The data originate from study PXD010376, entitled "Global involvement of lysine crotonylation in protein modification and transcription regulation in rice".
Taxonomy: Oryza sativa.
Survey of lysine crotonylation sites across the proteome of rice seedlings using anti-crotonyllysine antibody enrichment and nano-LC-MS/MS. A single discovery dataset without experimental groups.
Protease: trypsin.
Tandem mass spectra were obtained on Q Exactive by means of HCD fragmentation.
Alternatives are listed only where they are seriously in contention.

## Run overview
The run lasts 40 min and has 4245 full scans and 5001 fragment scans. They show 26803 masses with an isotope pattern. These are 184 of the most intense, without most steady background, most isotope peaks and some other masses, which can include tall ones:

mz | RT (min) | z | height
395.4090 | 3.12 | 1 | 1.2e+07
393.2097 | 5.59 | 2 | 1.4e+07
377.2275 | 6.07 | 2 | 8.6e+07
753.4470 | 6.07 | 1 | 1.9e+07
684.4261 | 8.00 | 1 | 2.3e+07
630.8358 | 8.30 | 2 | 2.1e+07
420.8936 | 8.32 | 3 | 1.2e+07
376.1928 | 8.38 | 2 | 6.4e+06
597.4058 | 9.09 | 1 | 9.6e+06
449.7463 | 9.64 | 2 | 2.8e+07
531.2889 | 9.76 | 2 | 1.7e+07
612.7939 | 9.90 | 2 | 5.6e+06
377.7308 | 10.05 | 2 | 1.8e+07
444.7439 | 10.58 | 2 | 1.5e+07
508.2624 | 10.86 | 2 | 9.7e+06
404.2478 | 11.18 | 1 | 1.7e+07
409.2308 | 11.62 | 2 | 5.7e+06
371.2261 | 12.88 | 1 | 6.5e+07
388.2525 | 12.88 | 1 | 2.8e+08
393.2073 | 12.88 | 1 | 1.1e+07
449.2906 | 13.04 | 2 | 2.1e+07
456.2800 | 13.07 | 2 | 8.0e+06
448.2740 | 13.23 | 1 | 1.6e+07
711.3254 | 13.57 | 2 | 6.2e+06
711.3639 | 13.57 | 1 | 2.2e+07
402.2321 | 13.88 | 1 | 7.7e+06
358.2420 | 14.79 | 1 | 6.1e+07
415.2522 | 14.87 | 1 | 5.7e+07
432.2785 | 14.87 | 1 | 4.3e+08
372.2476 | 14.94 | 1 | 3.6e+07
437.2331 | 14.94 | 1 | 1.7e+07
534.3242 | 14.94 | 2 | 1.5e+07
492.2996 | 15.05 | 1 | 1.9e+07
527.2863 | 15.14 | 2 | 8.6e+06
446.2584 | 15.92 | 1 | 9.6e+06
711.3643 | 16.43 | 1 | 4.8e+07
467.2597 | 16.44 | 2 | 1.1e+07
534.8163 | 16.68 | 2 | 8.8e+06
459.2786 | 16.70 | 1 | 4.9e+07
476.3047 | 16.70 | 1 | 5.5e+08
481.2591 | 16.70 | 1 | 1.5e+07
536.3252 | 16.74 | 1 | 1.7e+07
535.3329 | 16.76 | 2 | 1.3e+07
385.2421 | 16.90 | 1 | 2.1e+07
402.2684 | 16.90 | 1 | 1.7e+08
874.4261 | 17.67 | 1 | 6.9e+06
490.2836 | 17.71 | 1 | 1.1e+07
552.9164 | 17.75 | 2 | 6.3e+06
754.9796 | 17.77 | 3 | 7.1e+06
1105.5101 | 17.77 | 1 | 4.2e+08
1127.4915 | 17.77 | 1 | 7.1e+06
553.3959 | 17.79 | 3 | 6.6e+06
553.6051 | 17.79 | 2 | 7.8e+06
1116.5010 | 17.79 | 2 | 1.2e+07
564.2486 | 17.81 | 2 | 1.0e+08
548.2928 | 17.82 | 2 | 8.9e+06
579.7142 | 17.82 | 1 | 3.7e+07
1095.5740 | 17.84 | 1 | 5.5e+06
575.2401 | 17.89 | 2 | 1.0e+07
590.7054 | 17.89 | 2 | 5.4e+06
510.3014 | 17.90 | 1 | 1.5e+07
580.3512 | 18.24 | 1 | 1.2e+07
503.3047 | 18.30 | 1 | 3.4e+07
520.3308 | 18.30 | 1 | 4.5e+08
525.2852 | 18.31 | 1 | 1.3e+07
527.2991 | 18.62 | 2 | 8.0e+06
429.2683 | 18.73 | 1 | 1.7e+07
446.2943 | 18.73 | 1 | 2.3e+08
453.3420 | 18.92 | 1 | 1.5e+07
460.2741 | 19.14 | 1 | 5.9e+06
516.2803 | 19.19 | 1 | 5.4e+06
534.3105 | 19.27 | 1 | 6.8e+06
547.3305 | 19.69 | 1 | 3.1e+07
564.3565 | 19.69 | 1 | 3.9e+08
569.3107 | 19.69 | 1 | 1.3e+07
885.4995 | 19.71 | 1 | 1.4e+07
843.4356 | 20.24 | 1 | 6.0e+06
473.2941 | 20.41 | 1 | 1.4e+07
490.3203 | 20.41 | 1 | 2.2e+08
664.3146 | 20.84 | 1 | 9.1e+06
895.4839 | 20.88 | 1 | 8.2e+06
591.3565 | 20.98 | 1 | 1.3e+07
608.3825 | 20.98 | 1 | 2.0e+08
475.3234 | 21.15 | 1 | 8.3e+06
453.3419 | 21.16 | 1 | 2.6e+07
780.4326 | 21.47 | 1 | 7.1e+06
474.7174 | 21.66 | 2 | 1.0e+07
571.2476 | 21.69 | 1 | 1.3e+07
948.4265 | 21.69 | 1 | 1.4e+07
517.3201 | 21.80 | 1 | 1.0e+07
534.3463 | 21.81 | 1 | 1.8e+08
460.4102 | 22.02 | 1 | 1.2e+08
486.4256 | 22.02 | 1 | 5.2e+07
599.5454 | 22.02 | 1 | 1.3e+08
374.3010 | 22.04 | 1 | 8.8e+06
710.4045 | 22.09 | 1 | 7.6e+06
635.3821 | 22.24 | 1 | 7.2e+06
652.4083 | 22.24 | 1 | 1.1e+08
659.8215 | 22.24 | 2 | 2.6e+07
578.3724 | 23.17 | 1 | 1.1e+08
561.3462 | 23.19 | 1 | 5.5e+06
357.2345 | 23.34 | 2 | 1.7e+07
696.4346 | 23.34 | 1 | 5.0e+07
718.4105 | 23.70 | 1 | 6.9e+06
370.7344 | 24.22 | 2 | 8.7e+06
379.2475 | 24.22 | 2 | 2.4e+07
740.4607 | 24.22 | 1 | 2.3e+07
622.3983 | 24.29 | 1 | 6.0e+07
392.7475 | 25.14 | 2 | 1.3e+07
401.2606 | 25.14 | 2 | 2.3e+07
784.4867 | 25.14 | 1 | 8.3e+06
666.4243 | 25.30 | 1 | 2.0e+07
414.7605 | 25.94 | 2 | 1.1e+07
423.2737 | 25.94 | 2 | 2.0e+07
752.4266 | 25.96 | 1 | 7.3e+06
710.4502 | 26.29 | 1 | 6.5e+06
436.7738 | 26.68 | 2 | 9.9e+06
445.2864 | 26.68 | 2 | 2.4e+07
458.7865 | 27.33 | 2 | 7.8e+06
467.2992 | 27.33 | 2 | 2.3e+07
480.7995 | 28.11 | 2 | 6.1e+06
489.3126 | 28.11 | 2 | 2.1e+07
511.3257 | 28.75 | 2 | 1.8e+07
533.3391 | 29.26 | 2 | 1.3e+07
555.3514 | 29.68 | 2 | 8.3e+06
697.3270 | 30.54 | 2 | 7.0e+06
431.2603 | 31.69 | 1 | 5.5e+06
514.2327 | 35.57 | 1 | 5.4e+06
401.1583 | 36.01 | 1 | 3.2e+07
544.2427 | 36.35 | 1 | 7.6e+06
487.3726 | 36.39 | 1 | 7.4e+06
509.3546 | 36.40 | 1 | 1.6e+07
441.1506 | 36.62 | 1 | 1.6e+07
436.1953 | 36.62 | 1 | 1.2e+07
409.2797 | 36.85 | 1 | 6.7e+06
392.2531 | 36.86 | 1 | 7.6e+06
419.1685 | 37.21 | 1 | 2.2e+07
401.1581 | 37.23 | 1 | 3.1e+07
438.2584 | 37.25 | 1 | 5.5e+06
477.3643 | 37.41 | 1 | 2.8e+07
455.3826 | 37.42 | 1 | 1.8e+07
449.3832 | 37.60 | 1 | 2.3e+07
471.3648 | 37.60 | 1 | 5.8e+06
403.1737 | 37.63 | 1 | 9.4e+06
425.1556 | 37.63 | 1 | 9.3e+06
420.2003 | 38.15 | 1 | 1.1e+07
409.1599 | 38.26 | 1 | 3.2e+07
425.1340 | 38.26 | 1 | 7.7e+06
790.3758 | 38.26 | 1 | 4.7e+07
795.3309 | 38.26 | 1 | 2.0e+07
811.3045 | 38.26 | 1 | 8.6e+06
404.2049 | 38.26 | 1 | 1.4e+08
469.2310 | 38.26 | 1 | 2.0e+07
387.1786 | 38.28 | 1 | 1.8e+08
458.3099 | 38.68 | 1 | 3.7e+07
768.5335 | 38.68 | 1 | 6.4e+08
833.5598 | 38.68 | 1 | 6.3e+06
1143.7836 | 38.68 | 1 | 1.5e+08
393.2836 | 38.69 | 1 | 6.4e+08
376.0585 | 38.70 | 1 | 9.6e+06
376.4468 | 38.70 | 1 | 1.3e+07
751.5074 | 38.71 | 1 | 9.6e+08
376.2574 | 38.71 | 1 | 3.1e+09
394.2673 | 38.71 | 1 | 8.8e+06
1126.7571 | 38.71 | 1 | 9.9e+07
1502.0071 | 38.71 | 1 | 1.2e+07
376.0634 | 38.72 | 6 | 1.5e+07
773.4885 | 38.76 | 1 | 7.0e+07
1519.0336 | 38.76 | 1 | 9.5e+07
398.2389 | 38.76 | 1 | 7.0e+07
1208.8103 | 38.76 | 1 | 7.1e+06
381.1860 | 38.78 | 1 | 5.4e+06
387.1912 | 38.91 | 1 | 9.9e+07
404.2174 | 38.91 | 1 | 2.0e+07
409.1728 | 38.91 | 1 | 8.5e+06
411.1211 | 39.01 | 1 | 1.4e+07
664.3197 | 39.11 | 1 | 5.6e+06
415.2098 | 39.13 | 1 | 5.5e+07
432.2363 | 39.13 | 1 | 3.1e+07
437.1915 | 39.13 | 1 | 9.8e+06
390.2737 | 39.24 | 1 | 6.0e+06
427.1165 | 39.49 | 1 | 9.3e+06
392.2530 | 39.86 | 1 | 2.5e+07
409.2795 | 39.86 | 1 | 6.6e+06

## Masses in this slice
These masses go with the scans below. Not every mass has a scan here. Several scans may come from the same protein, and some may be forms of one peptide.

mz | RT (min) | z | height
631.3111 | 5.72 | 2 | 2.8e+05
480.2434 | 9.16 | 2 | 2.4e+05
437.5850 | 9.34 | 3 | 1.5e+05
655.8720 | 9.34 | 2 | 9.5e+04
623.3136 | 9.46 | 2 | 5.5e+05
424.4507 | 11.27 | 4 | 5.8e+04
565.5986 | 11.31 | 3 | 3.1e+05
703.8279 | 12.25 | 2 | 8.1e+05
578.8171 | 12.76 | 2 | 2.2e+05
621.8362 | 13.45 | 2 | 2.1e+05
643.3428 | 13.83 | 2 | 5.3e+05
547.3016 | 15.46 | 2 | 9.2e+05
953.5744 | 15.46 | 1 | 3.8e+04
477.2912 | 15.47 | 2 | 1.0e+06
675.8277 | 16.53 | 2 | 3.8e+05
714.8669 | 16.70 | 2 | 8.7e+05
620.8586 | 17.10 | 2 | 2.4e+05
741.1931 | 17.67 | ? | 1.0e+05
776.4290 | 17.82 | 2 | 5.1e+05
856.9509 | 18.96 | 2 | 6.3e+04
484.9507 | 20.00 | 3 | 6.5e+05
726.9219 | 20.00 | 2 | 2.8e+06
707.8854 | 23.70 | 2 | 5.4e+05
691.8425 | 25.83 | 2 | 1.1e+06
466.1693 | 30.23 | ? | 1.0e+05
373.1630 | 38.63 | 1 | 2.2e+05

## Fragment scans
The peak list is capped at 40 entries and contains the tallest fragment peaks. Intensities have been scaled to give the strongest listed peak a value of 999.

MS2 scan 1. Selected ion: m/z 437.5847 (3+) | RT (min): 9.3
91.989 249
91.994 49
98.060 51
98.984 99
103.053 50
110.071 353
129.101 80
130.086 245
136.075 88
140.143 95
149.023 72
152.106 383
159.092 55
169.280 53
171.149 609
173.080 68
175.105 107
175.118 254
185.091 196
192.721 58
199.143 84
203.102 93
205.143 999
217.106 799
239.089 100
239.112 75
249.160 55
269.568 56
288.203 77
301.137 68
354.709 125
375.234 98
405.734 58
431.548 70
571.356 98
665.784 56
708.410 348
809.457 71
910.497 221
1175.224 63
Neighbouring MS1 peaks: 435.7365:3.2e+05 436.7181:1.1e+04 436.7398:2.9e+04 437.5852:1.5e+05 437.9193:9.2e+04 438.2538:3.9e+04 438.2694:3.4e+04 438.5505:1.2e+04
Annotation: [(175.118, "y1"), (288.203, "y2"), (375.234, "y3"), (571.356, "y4"), (708.410, "y5"), (354.709, "y5^2"), (809.457, "y6"), (910.497, "y7"), (199.143, "b2"), (171.149, "a2"), (110.071, "immonium H")]
Peptide call: VVTTTTHK[Crotonyl]SLR (confidence 90%)

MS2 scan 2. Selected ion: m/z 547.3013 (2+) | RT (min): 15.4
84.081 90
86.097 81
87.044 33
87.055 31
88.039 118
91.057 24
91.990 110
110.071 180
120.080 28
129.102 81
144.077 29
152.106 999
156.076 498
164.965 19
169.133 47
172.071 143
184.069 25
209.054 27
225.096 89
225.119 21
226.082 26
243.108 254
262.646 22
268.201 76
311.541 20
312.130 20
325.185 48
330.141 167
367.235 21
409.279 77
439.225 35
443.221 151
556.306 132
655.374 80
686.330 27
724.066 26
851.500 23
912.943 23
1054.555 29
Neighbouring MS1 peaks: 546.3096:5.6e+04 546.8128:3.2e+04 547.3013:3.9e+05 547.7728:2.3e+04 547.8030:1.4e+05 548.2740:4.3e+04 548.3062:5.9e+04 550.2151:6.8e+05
Annotation: [(156.076, "y1"), (330.141, "y3"), (443.221, "y4"), (556.306, "y5"), (655.374, "y6"), (172.071, "b2"), (243.108, "b3"), (439.225, "b4"), (851.500, "b8"), (312.130, "y3-H2O"), (225.096, "b3-H2O"), (226.082, "b3-NH3"), (87.055, "a1"), (144.077, "a2"), (325.185, "internal GAK[Crotonyl]"), (367.235, "internal AK[Crotonyl]V"), (409.279, "internal K[Crotonyl]VI"), (86.097, "immonium L/I"), (110.071, "immonium H")]
Peptide call: NGAK[Crotonyl]VILSSH (confidence 90%)

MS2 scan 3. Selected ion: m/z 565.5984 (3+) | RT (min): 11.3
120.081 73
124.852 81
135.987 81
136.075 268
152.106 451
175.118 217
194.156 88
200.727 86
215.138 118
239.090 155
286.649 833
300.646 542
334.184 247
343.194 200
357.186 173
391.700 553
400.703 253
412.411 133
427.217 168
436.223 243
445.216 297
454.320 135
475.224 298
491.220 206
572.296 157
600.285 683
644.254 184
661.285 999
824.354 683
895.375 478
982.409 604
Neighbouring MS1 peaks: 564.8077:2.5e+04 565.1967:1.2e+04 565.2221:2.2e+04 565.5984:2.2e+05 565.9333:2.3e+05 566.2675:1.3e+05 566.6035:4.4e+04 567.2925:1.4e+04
Annotation: [(175.118, "y1"), (475.224, "y4"), (661.285, "y6"), (824.354, "y7"), (895.375, "y8"), (982.409, "y9"), (334.184, "b2"), (600.285, "b4"), (300.646, "b4^2"), (357.186, "b5^2"), (400.703, "b6^2"), (436.223, "b7^2"), (644.254, "y6-NH3"), (445.216, "b3-H2O"), (391.700, "b6-H2O^2"), (427.217, "b7-H2O^2"), (136.075, "immonium Y")]
Peptide call: HK[Crotonyl]EHISAYGEGNER (confidence 99%)

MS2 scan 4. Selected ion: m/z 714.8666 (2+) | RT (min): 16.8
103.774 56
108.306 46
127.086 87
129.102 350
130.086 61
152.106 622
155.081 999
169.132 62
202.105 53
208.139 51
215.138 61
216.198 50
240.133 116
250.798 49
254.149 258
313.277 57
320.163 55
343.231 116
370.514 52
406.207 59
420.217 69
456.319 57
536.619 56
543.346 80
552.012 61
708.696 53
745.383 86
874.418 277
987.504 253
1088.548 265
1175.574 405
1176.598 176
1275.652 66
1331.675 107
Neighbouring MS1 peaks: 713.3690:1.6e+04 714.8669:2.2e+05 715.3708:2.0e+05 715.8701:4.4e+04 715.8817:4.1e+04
Annotation: [(420.217, "y4"), (745.383, "y6"), (874.418, "y7"), (987.504, "y8"), (1088.548, "y9"), (1175.574, "y10"), (1331.675, "y12"), (155.081, "b2"), (254.149, "b3"), (127.086, "a2"), (215.138, "internal TI")]
Peptide call: PGVSTIEEK[Crotonyl]STGR (confidence 90%)

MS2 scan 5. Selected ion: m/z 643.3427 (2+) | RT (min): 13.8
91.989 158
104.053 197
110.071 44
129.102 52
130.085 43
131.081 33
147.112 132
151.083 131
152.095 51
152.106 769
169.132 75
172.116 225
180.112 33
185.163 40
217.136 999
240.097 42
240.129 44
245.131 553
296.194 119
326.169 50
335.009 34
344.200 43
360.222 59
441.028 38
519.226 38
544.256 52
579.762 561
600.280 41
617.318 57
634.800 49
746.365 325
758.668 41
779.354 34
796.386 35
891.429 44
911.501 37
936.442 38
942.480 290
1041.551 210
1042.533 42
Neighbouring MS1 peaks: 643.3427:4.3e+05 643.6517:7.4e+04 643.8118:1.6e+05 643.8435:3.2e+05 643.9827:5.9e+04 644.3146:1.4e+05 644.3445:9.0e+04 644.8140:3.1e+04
Annotation: [(147.112, "y1"), (360.222, "y3"), (617.318, "y5"), (746.365, "y6"), (942.480, "y7"), (1041.551, "y8"), (245.131, "b2"), (344.200, "b3"), (129.102, "y1-H2O"), (130.085, "y1-NH3"), (217.136, "a2"), (296.194, "internal VK[Crotonyl]"), (326.169, "internal K[Crotonyl]E"), (104.053, "immonium M")]
Peptide call: MLVK[Crotonyl]EQENVK (confidence 90%)

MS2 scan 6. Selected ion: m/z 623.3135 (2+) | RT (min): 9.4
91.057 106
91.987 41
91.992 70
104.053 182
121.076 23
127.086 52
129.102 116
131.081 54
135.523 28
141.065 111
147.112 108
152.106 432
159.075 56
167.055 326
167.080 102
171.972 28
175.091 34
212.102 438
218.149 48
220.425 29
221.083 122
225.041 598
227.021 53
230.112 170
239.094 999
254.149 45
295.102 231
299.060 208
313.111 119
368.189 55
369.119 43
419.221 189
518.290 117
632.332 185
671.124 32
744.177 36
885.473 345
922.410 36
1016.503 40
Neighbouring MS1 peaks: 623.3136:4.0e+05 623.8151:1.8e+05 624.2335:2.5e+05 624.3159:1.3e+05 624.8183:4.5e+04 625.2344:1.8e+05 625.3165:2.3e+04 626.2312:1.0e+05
Annotation: [(147.112, "y1"), (218.149, "y2"), (419.221, "y4"), (518.290, "y5"), (632.332, "y6"), (885.473, "y8"), (159.075, "b2"), (230.112, "b3"), (129.102, "y1-H2O"), (141.065, "b2-H2O"), (212.102, "b3-H2O"), (131.081, "a2"), (368.189, "internal GK[Crotonyl]N"), (104.053, "immonium M")]
Peptide call: ASAMGK[Crotonyl]NVSNAK (confidence 99%)

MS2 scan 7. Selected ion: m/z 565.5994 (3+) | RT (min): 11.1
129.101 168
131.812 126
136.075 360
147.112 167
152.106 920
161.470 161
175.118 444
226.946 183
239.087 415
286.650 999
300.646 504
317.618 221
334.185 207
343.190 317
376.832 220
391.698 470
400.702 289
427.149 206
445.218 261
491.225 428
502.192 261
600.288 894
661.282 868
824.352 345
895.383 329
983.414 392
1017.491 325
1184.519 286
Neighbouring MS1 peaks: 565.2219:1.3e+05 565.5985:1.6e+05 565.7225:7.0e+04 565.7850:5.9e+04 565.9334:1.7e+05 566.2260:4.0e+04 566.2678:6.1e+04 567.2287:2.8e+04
The same precursor as scan 3 and at about the same time. Shared peaks include scan 3's b2, b4, b4^2, b6^2, y1, y6, y7 and y8.
Annotation: [(175.118, "y1"), (661.282, "y6"), (824.352, "y7"), (895.383, "y8"), (334.185, "b2"), (600.288, "b4"), (300.646, "b4^2"), (400.702, "b6^2"), (445.218, "b3-H2O"), (391.698, "b6-H2O^2"), (1017.491, "b8-NH3"), (136.075, "immonium Y")]
Peptide call: HK[Crotonyl]EHISAYGEGNER (confidence 90%)

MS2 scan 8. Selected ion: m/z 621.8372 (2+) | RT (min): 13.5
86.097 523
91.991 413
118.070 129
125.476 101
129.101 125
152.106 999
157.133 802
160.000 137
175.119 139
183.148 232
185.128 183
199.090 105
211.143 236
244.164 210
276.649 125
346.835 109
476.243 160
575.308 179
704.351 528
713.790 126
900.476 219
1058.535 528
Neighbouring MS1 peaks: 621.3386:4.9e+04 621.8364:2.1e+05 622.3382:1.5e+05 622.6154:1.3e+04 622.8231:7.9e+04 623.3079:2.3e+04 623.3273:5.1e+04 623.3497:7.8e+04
Annotation: [(175.119, "y1"), (476.243, "y4"), (575.308, "y5"), (704.351, "y6"), (900.476, "y7"), (1058.535, "y9"), (185.128, "b2"), (157.133, "a2"), (86.097, "immonium L/I")]
Peptide call: ALGTK[Crotonyl]EVEATR (confidence 90%)

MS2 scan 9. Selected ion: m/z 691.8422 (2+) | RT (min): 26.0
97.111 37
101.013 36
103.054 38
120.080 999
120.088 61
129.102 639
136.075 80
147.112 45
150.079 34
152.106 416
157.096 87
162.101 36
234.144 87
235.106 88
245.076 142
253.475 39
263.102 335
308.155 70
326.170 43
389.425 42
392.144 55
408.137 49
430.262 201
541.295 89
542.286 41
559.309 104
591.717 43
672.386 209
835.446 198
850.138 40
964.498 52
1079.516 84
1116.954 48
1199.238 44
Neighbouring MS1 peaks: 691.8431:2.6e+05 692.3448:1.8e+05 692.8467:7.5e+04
Annotation: [(147.112, "y1"), (234.144, "y2"), (430.262, "y3"), (559.309, "y4"), (672.386, "y5"), (835.446, "y6"), (964.498, "y7"), (1079.516, "y8"), (157.096, "b2"), (541.295, "y4-H2O"), (129.102, "a2"), (235.106, "internal FD-CO"), (245.076, "internal DE"), (263.102, "internal FD"), (326.170, "internal EK[Crotonyl]"), (392.144, "internal FDE"), (408.137, "internal DEY"), (120.080, "immonium F"), (136.075, "immonium Y")]
Peptide call: GVFDEYLEK[Crotonyl]SK (confidence 90%)

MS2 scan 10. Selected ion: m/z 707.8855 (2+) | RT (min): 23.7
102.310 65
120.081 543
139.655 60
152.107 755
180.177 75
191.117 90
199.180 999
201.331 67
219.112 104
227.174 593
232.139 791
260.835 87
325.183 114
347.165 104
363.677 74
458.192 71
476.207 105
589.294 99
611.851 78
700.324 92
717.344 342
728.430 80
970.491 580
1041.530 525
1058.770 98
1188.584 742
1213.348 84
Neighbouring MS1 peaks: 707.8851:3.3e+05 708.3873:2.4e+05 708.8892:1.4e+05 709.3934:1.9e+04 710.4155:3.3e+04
Annotation: [(232.139, "y2"), (347.165, "y3"), (476.207, "y4"), (589.294, "y5"), (717.344, "y6"), (970.491, "y8"), (1041.530, "y9"), (1188.584, "y10"), (227.174, "b2"), (458.192, "y4-H2O"), (700.324, "y6-NH3"), (199.180, "a2"), (191.117, "internal FA-CO"), (219.112, "internal FA"), (325.183, "internal K[Crotonyl]Q"), (120.081, "immonium F")]
Peptide call: LIFAGK[Crotonyl]QLEDGR (confidence 99%)

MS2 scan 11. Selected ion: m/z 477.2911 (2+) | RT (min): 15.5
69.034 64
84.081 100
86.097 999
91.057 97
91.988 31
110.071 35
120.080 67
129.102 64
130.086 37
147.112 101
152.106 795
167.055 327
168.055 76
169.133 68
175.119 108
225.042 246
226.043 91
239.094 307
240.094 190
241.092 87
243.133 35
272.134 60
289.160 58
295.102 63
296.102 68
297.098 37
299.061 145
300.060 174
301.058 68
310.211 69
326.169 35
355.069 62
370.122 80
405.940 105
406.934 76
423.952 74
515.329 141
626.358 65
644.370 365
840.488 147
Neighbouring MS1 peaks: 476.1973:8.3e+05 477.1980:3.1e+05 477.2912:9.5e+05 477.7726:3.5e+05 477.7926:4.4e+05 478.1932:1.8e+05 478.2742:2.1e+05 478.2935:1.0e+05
Annotation: [(175.119, "y1"), (289.160, "y2"), (515.329, "y4"), (644.370, "y5"), (840.488, "y6"), (310.211, "b2"), (272.134, "y2-NH3"), (626.358, "y5-H2O"), (86.097, "immonium L/I")]
Peptide call: IK[Crotonyl]ELINR (confidence 99%)

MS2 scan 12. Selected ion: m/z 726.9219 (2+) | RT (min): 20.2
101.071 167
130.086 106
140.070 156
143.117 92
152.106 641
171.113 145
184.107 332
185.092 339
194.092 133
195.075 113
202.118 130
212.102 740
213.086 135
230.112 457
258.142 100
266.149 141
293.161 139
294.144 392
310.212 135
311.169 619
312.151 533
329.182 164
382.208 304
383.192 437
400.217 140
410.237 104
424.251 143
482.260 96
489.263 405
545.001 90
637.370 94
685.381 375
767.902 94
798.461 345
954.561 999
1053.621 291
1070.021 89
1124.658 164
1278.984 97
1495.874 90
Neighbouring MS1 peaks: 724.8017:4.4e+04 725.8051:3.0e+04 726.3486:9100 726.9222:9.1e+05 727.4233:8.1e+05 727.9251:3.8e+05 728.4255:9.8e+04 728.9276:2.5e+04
Annotation: [(489.263, "y4"), (685.381, "y5"), (798.461, "y6"), (954.561, "y8"), (1053.621, "y9"), (1124.658, "y10"), (230.112, "b2"), (329.182, "b3"), (400.217, "b4"), (130.086, "y1-NH3"), (258.142, "y2-H2O"), (212.102, "b2-H2O"), (213.086, "b2-NH3"), (311.169, "b3-H2O"), (312.151, "b3-NH3"), (382.208, "b4-H2O"), (383.192, "b4-NH3"), (482.260, "b5-NH3"), (637.370, "b7-H2O"), (101.071, "a1"), (202.118, "a2"), (143.117, "internal VA-CO"), (171.113, "internal VA"), (310.212, "internal IK[Crotonyl]"), (410.237, "internal K[Crotonyl]NV"), (424.251, "internal IK[Crotonyl]N")]
Peptide call: QTVAVGVIK[Crotonyl]NVEK (confidence 99%)

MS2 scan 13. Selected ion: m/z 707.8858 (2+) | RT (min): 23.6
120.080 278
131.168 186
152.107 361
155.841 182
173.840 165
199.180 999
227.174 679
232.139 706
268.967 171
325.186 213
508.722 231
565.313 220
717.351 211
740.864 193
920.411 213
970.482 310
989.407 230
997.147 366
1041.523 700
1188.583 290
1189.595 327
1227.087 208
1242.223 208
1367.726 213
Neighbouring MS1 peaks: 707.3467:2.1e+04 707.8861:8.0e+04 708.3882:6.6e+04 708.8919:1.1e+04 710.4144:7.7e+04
Same precursor as scan 10 and at about the same time. Shared peaks include scan 10's b2, y2, y6, y8, y9 and y10.
Annotation: [(232.139, "y2"), (717.351, "y6"), (970.482, "y8"), (1041.523, "y9"), (1188.583, "y10"), (227.174, "b2"), (199.180, "a2"), (325.186, "internal K[Crotonyl]Q"), (120.080, "immonium F"), (1189.595, "y10 iso1")]
Peptide call: LIFAGK[Crotonyl]QLEDGR (confidence 90%)

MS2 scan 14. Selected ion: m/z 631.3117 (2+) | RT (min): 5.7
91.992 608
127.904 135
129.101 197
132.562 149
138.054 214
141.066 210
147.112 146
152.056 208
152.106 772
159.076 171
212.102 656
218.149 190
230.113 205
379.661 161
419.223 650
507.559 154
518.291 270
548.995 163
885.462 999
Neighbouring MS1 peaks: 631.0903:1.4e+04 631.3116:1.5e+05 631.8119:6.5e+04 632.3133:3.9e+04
Compared with scan 6, this peptide measures about 16.00 Da heavier. Shared peaks include scan 6's b2, b3, y1, y2, y4 and y5.
Annotation: [(147.112, "y1"), (218.149, "y2"), (419.223, "y4"), (518.291, "y5"), (159.076, "b2"), (230.113, "b3"), (129.101, "y1-H2O"), (141.066, "b2-H2O"), (212.102, "b3-H2O")]
Peptide call: ASAM[Oxidation]GK[Crotonyl]NVSNAK (confidence 99%)

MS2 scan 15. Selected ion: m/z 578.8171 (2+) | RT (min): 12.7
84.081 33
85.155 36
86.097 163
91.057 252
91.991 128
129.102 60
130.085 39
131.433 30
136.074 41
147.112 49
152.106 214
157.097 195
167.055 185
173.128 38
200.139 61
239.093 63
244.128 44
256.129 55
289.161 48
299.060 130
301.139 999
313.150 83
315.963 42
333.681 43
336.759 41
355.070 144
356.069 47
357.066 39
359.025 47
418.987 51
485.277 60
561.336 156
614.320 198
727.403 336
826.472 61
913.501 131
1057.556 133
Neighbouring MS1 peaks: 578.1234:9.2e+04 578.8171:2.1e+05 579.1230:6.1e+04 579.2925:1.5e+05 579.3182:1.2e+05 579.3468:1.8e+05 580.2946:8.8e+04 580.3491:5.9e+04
Annotation: [(289.161, "y3"), (485.277, "y4"), (614.320, "y5"), (727.403, "y6"), (826.472, "y7"), (913.501, "y8"), (1057.556, "y10"), (157.097, "b2"), (244.128, "b3"), (313.150, "b4-H2O"), (129.102, "a2"), (86.097, "immonium L/I")]
Peptide call: VGSSVIEK[Crotonyl]GGR (confidence 90%)

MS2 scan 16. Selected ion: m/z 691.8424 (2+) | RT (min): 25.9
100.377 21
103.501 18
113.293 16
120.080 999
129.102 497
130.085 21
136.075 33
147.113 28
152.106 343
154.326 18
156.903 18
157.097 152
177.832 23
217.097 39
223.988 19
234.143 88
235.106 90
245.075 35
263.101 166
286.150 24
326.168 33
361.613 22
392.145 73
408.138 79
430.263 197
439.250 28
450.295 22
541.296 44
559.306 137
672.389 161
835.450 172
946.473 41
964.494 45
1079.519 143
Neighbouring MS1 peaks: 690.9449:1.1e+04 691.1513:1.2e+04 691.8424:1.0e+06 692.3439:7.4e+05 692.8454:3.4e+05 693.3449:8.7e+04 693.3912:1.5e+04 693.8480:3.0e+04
The same precursor as scan 9 and at about the same time. Recurring here: that scan's y1, y2, y3, y4, y5, y6, y7 and y8.
Annotation: [(147.113, "y1"), (234.143, "y2"), (430.263, "y3"), (559.306, "y4"), (672.389, "y5"), (835.450, "y6"), (964.494, "y7"), (1079.519, "y8"), (157.097, "b2"), (130.085, "y1-NH3"), (541.296, "y4-H2O"), (286.150, "b3-H2O"), (129.102, "a2"), (235.106, "internal FD-CO"), (245.075, "internal DE"), (263.101, "internal FD"), (326.168, "internal EK[Crotonyl]"), (392.145, "internal FDE"), (408.138, "internal DEY"), (439.250, "internal LEK[Crotonyl]"), (120.080, "immonium F"), (136.075, "immonium Y")]
Peptide call: GVFDEYLEK[Crotonyl]SK (confidence 90%)

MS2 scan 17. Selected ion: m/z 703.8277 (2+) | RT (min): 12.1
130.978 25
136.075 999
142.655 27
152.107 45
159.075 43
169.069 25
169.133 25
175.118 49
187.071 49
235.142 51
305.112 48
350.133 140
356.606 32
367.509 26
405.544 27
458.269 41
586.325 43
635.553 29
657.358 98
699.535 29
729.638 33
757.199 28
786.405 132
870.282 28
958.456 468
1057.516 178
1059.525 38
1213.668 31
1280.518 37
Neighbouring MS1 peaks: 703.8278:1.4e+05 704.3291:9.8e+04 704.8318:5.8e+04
Annotation: [(175.118, "y1"), (458.269, "y3"), (586.325, "y4"), (657.358, "y5"), (786.405, "y6"), (958.456, "y8"), (1057.516, "y9"), (187.071, "b2"), (350.133, "b3"), (159.075, "a2"), (136.075, "immonium Y")]
Peptide call: DAYVGDEAQSK[Crotonyl]R (confidence 99%)

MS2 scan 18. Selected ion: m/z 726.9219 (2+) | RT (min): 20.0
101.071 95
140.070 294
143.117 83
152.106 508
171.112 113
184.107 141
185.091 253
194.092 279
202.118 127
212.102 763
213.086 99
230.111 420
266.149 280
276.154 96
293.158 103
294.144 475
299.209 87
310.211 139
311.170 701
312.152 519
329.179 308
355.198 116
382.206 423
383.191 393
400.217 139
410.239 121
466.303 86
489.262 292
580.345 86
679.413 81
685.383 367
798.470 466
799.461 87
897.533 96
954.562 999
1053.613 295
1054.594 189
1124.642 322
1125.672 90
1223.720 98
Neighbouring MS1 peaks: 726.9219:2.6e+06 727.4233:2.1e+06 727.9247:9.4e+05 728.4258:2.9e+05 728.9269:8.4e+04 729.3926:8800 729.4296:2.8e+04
Same precursor as scan 12 and at about the same time. Shared peaks include scan 12's b3, b4, y4, y5, y6, y8, y9 and y10.
Annotation: [(276.154, "y2"), (489.262, "y4"), (685.383, "y5"), (798.470, "y6"), (897.533, "y7"), (954.562, "y8"), (1053.613, "y9"), (1124.642, "y10"), (1223.720, "y11"), (230.111, "b2"), (329.179, "b3"), (400.217, "b4"), (212.102, "b2-H2O"), (213.086, "b2-NH3"), (311.170, "b3-H2O"), (312.152, "b3-NH3"), (382.206, "b4-H2O"), (383.191, "b4-NH3"), (580.345, "b11-H2O^2"), (101.071, "a1"), (202.118, "a2"), (143.117, "internal VA-CO"), (171.112, "internal VA"), (310.211, "internal IK[Crotonyl]"), (410.239, "internal K[Crotonyl]NV")]
Peptide call: QTVAVGVIK[Crotonyl]NVEK (confidence 99%)

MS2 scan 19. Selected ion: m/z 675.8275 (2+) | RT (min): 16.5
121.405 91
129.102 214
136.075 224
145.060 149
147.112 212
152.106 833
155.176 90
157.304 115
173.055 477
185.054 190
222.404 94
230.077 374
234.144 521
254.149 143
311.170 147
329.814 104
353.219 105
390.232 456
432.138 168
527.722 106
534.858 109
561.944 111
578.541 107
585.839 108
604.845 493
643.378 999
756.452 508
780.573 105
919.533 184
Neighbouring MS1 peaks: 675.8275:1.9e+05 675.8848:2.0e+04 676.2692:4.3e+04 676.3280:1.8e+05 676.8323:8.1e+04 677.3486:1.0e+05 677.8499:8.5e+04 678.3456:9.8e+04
Annotation: [(147.112, "y1"), (234.144, "y2"), (390.232, "y4"), (643.378, "y6"), (756.452, "y7"), (919.533, "y8"), (173.055, "b2"), (230.077, "b3"), (432.138, "b5"), (129.102, "y1-H2O"), (145.060, "a2"), (254.149, "internal GK[Crotonyl]"), (311.170, "internal GK[Crotonyl]G"), (353.219, "internal K[Crotonyl]GV"), (136.075, "immonium Y")]
Peptide call: DGGSDYLGK[Crotonyl]GVSK (confidence 99%)

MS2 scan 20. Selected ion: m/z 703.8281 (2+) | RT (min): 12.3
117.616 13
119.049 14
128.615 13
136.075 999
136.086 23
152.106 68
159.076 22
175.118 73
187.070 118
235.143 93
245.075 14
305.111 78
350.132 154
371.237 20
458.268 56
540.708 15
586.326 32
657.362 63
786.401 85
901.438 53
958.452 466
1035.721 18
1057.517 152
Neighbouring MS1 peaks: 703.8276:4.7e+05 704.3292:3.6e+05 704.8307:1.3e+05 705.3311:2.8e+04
The same precursor as scan 17 and at about the same time. Recurring here: that scan's b3, y1, y3, y4, y5, y6, y8 and y9.
Annotation: [(175.118, "y1"), (371.237, "y2"), (458.268, "y3"), (586.326, "y4"), (657.362, "y5"), (786.401, "y6"), (901.438, "y7"), (958.452, "y8"), (1057.517, "y9"), (187.070, "b2"), (350.132, "b3"), (159.076, "a2"), (245.075, "internal DE"), (136.075, "immonium Y")]
Peptide call: DAYVGDEAQSK[Crotonyl]R (confidence 99%)

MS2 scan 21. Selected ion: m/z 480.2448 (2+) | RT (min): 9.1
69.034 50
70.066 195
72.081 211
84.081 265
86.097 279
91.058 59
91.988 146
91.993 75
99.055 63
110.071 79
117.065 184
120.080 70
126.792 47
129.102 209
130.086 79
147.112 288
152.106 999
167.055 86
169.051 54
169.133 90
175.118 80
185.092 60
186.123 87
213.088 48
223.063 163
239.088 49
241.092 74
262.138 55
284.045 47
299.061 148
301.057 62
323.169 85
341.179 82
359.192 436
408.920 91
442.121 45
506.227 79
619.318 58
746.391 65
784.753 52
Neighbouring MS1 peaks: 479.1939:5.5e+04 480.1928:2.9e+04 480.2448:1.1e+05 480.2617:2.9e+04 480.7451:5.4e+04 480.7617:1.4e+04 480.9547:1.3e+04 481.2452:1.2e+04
Annotation: [(147.112, "y1"), (262.138, "y2"), (359.192, "y3"), (506.227, "y4"), (619.318, "y5"), (341.179, "b3"), (129.102, "y1-H2O"), (130.086, "y1-NH3"), (323.169, "b3-H2O"), (117.065, "a2"), (70.066, "immonium P"), (84.081, "immonium K-NH3"), (86.097, "immonium L/I")]
Peptide call: GSK[Crotonyl]LM[Oxidation]PDK (confidence 85%) / something unlisted (confidence 15%)

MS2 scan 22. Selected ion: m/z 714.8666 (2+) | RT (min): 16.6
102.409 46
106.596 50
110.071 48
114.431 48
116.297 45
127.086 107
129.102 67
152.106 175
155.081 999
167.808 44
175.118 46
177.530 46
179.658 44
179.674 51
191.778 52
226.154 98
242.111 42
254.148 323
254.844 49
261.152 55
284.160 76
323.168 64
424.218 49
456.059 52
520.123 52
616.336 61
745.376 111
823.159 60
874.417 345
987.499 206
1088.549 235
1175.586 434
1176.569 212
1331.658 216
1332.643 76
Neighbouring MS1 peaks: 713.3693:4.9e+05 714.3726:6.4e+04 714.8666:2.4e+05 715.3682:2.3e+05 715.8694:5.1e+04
Same precursor as scan 4 and at about the same time. The peaks in common include that scan's b2, b3, y6, y7, y8, y9, y10 and y12.
Annotation: [(175.118, "y1"), (616.336, "y5"), (745.376, "y6"), (874.417, "y7"), (987.499, "y8"), (1088.549, "y9"), (1175.586, "y10"), (1331.658, "y12"), (155.081, "b2"), (254.148, "b3"), (323.168, "b4-H2O"), (424.218, "b5-H2O"), (127.086, "a2"), (226.154, "a3"), (284.160, "internal K[Crotonyl]S")]
Peptide call: PGVSTIEEK[Crotonyl]STGR (confidence 90%)

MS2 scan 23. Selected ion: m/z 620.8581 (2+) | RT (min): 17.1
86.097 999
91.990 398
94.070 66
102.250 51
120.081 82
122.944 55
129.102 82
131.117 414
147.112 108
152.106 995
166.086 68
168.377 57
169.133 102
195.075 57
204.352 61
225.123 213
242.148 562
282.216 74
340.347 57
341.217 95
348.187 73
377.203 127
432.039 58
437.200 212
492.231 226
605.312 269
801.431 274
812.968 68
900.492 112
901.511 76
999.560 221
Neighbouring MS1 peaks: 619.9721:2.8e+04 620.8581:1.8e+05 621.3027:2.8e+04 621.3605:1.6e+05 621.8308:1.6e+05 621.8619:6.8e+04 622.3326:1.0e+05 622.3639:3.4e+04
Annotation: [(147.112, "y1"), (377.203, "y3"), (492.231, "y4"), (605.312, "y5"), (801.431, "y6"), (900.492, "y7"), (999.560, "y8"), (242.148, "b2"), (341.217, "b3"), (129.102, "y1-H2O"), (225.123, "b2-NH3"), (86.097, "immonium L/I")]
Peptide call: IQVVK[Crotonyl]IDTEK (confidence 99%)

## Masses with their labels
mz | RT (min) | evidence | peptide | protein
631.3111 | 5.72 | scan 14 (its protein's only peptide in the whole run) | ASAM[Oxidation]GK[Crotonyl]NVSNAK | PAB1 (rests on one peptide)
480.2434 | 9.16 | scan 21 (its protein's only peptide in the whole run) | GSK[Crotonyl]LM[Oxidation]PDK | psaB (rests on one peptide)
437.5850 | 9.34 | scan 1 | VVTTTTHK[Crotonyl]SLR | glycine hydroxymethyltransferase (Q0ISV6)
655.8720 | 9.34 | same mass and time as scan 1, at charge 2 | VVTTTTHK[Crotonyl]SLR | glycine hydroxymethyltransferase (Q0ISV6)
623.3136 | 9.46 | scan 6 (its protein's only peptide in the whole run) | ASAMGK[Crotonyl]NVSNAK | PAB1 (rests on one peptide)
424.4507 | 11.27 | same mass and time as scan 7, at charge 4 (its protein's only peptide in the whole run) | HK[Crotonyl]EHISAYGEGNER | GLN1-1 (rests on one peptide)
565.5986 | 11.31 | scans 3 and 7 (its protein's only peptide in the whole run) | HK[Crotonyl]EHISAYGEGNER | GLN1-1 (rests on one peptide)
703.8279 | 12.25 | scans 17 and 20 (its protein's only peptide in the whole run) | DAYVGDEAQSK[Crotonyl]R | ACT1 (or a close relative) (rests on one peptide)
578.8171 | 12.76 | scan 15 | VGSSVIEK[Crotonyl]GGR | CLPC2 (or a close relative)
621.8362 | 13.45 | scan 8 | ALGTK[Crotonyl]EVEATR | 134P10.11
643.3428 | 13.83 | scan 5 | MLVK[Crotonyl]EQENVK | RCA
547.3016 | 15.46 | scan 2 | NGAK[Crotonyl]VILSSH | Phosphoglycerate kinase (A0A0P0WP33)
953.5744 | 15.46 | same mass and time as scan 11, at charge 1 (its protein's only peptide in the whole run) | IK[Crotonyl]ELINR | 4-coumarate--CoA ligase (A0A0P0WGG6) (rests on one peptide)
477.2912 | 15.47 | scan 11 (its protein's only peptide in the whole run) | IK[Crotonyl]ELINR | 4-coumarate--CoA ligase (A0A0P0WGG6) (rests on one peptide)
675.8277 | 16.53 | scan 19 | DGGSDYLGK[Crotonyl]GVSK | ENO1
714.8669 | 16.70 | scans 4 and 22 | PGVSTIEEK[Crotonyl]STGR | atpB
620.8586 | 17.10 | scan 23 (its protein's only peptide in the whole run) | IQVVK[Crotonyl]IDTEK | Os01g0963400 (rests on one peptide)
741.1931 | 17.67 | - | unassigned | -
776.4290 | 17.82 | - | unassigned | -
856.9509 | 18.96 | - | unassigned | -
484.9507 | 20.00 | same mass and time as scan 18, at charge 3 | QTVAVGVIK[Crotonyl]NVEK | REFA1
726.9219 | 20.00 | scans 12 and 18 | QTVAVGVIK[Crotonyl]NVEK | REFA1
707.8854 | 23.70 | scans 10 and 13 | LIFAGK[Crotonyl]QLEDGR | RPS27AA (or a close relative)
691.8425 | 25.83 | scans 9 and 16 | GVFDEYLEK[Crotonyl]SK | Photosystem I reaction center subunit N, chloroplastic (Q2QWN3)
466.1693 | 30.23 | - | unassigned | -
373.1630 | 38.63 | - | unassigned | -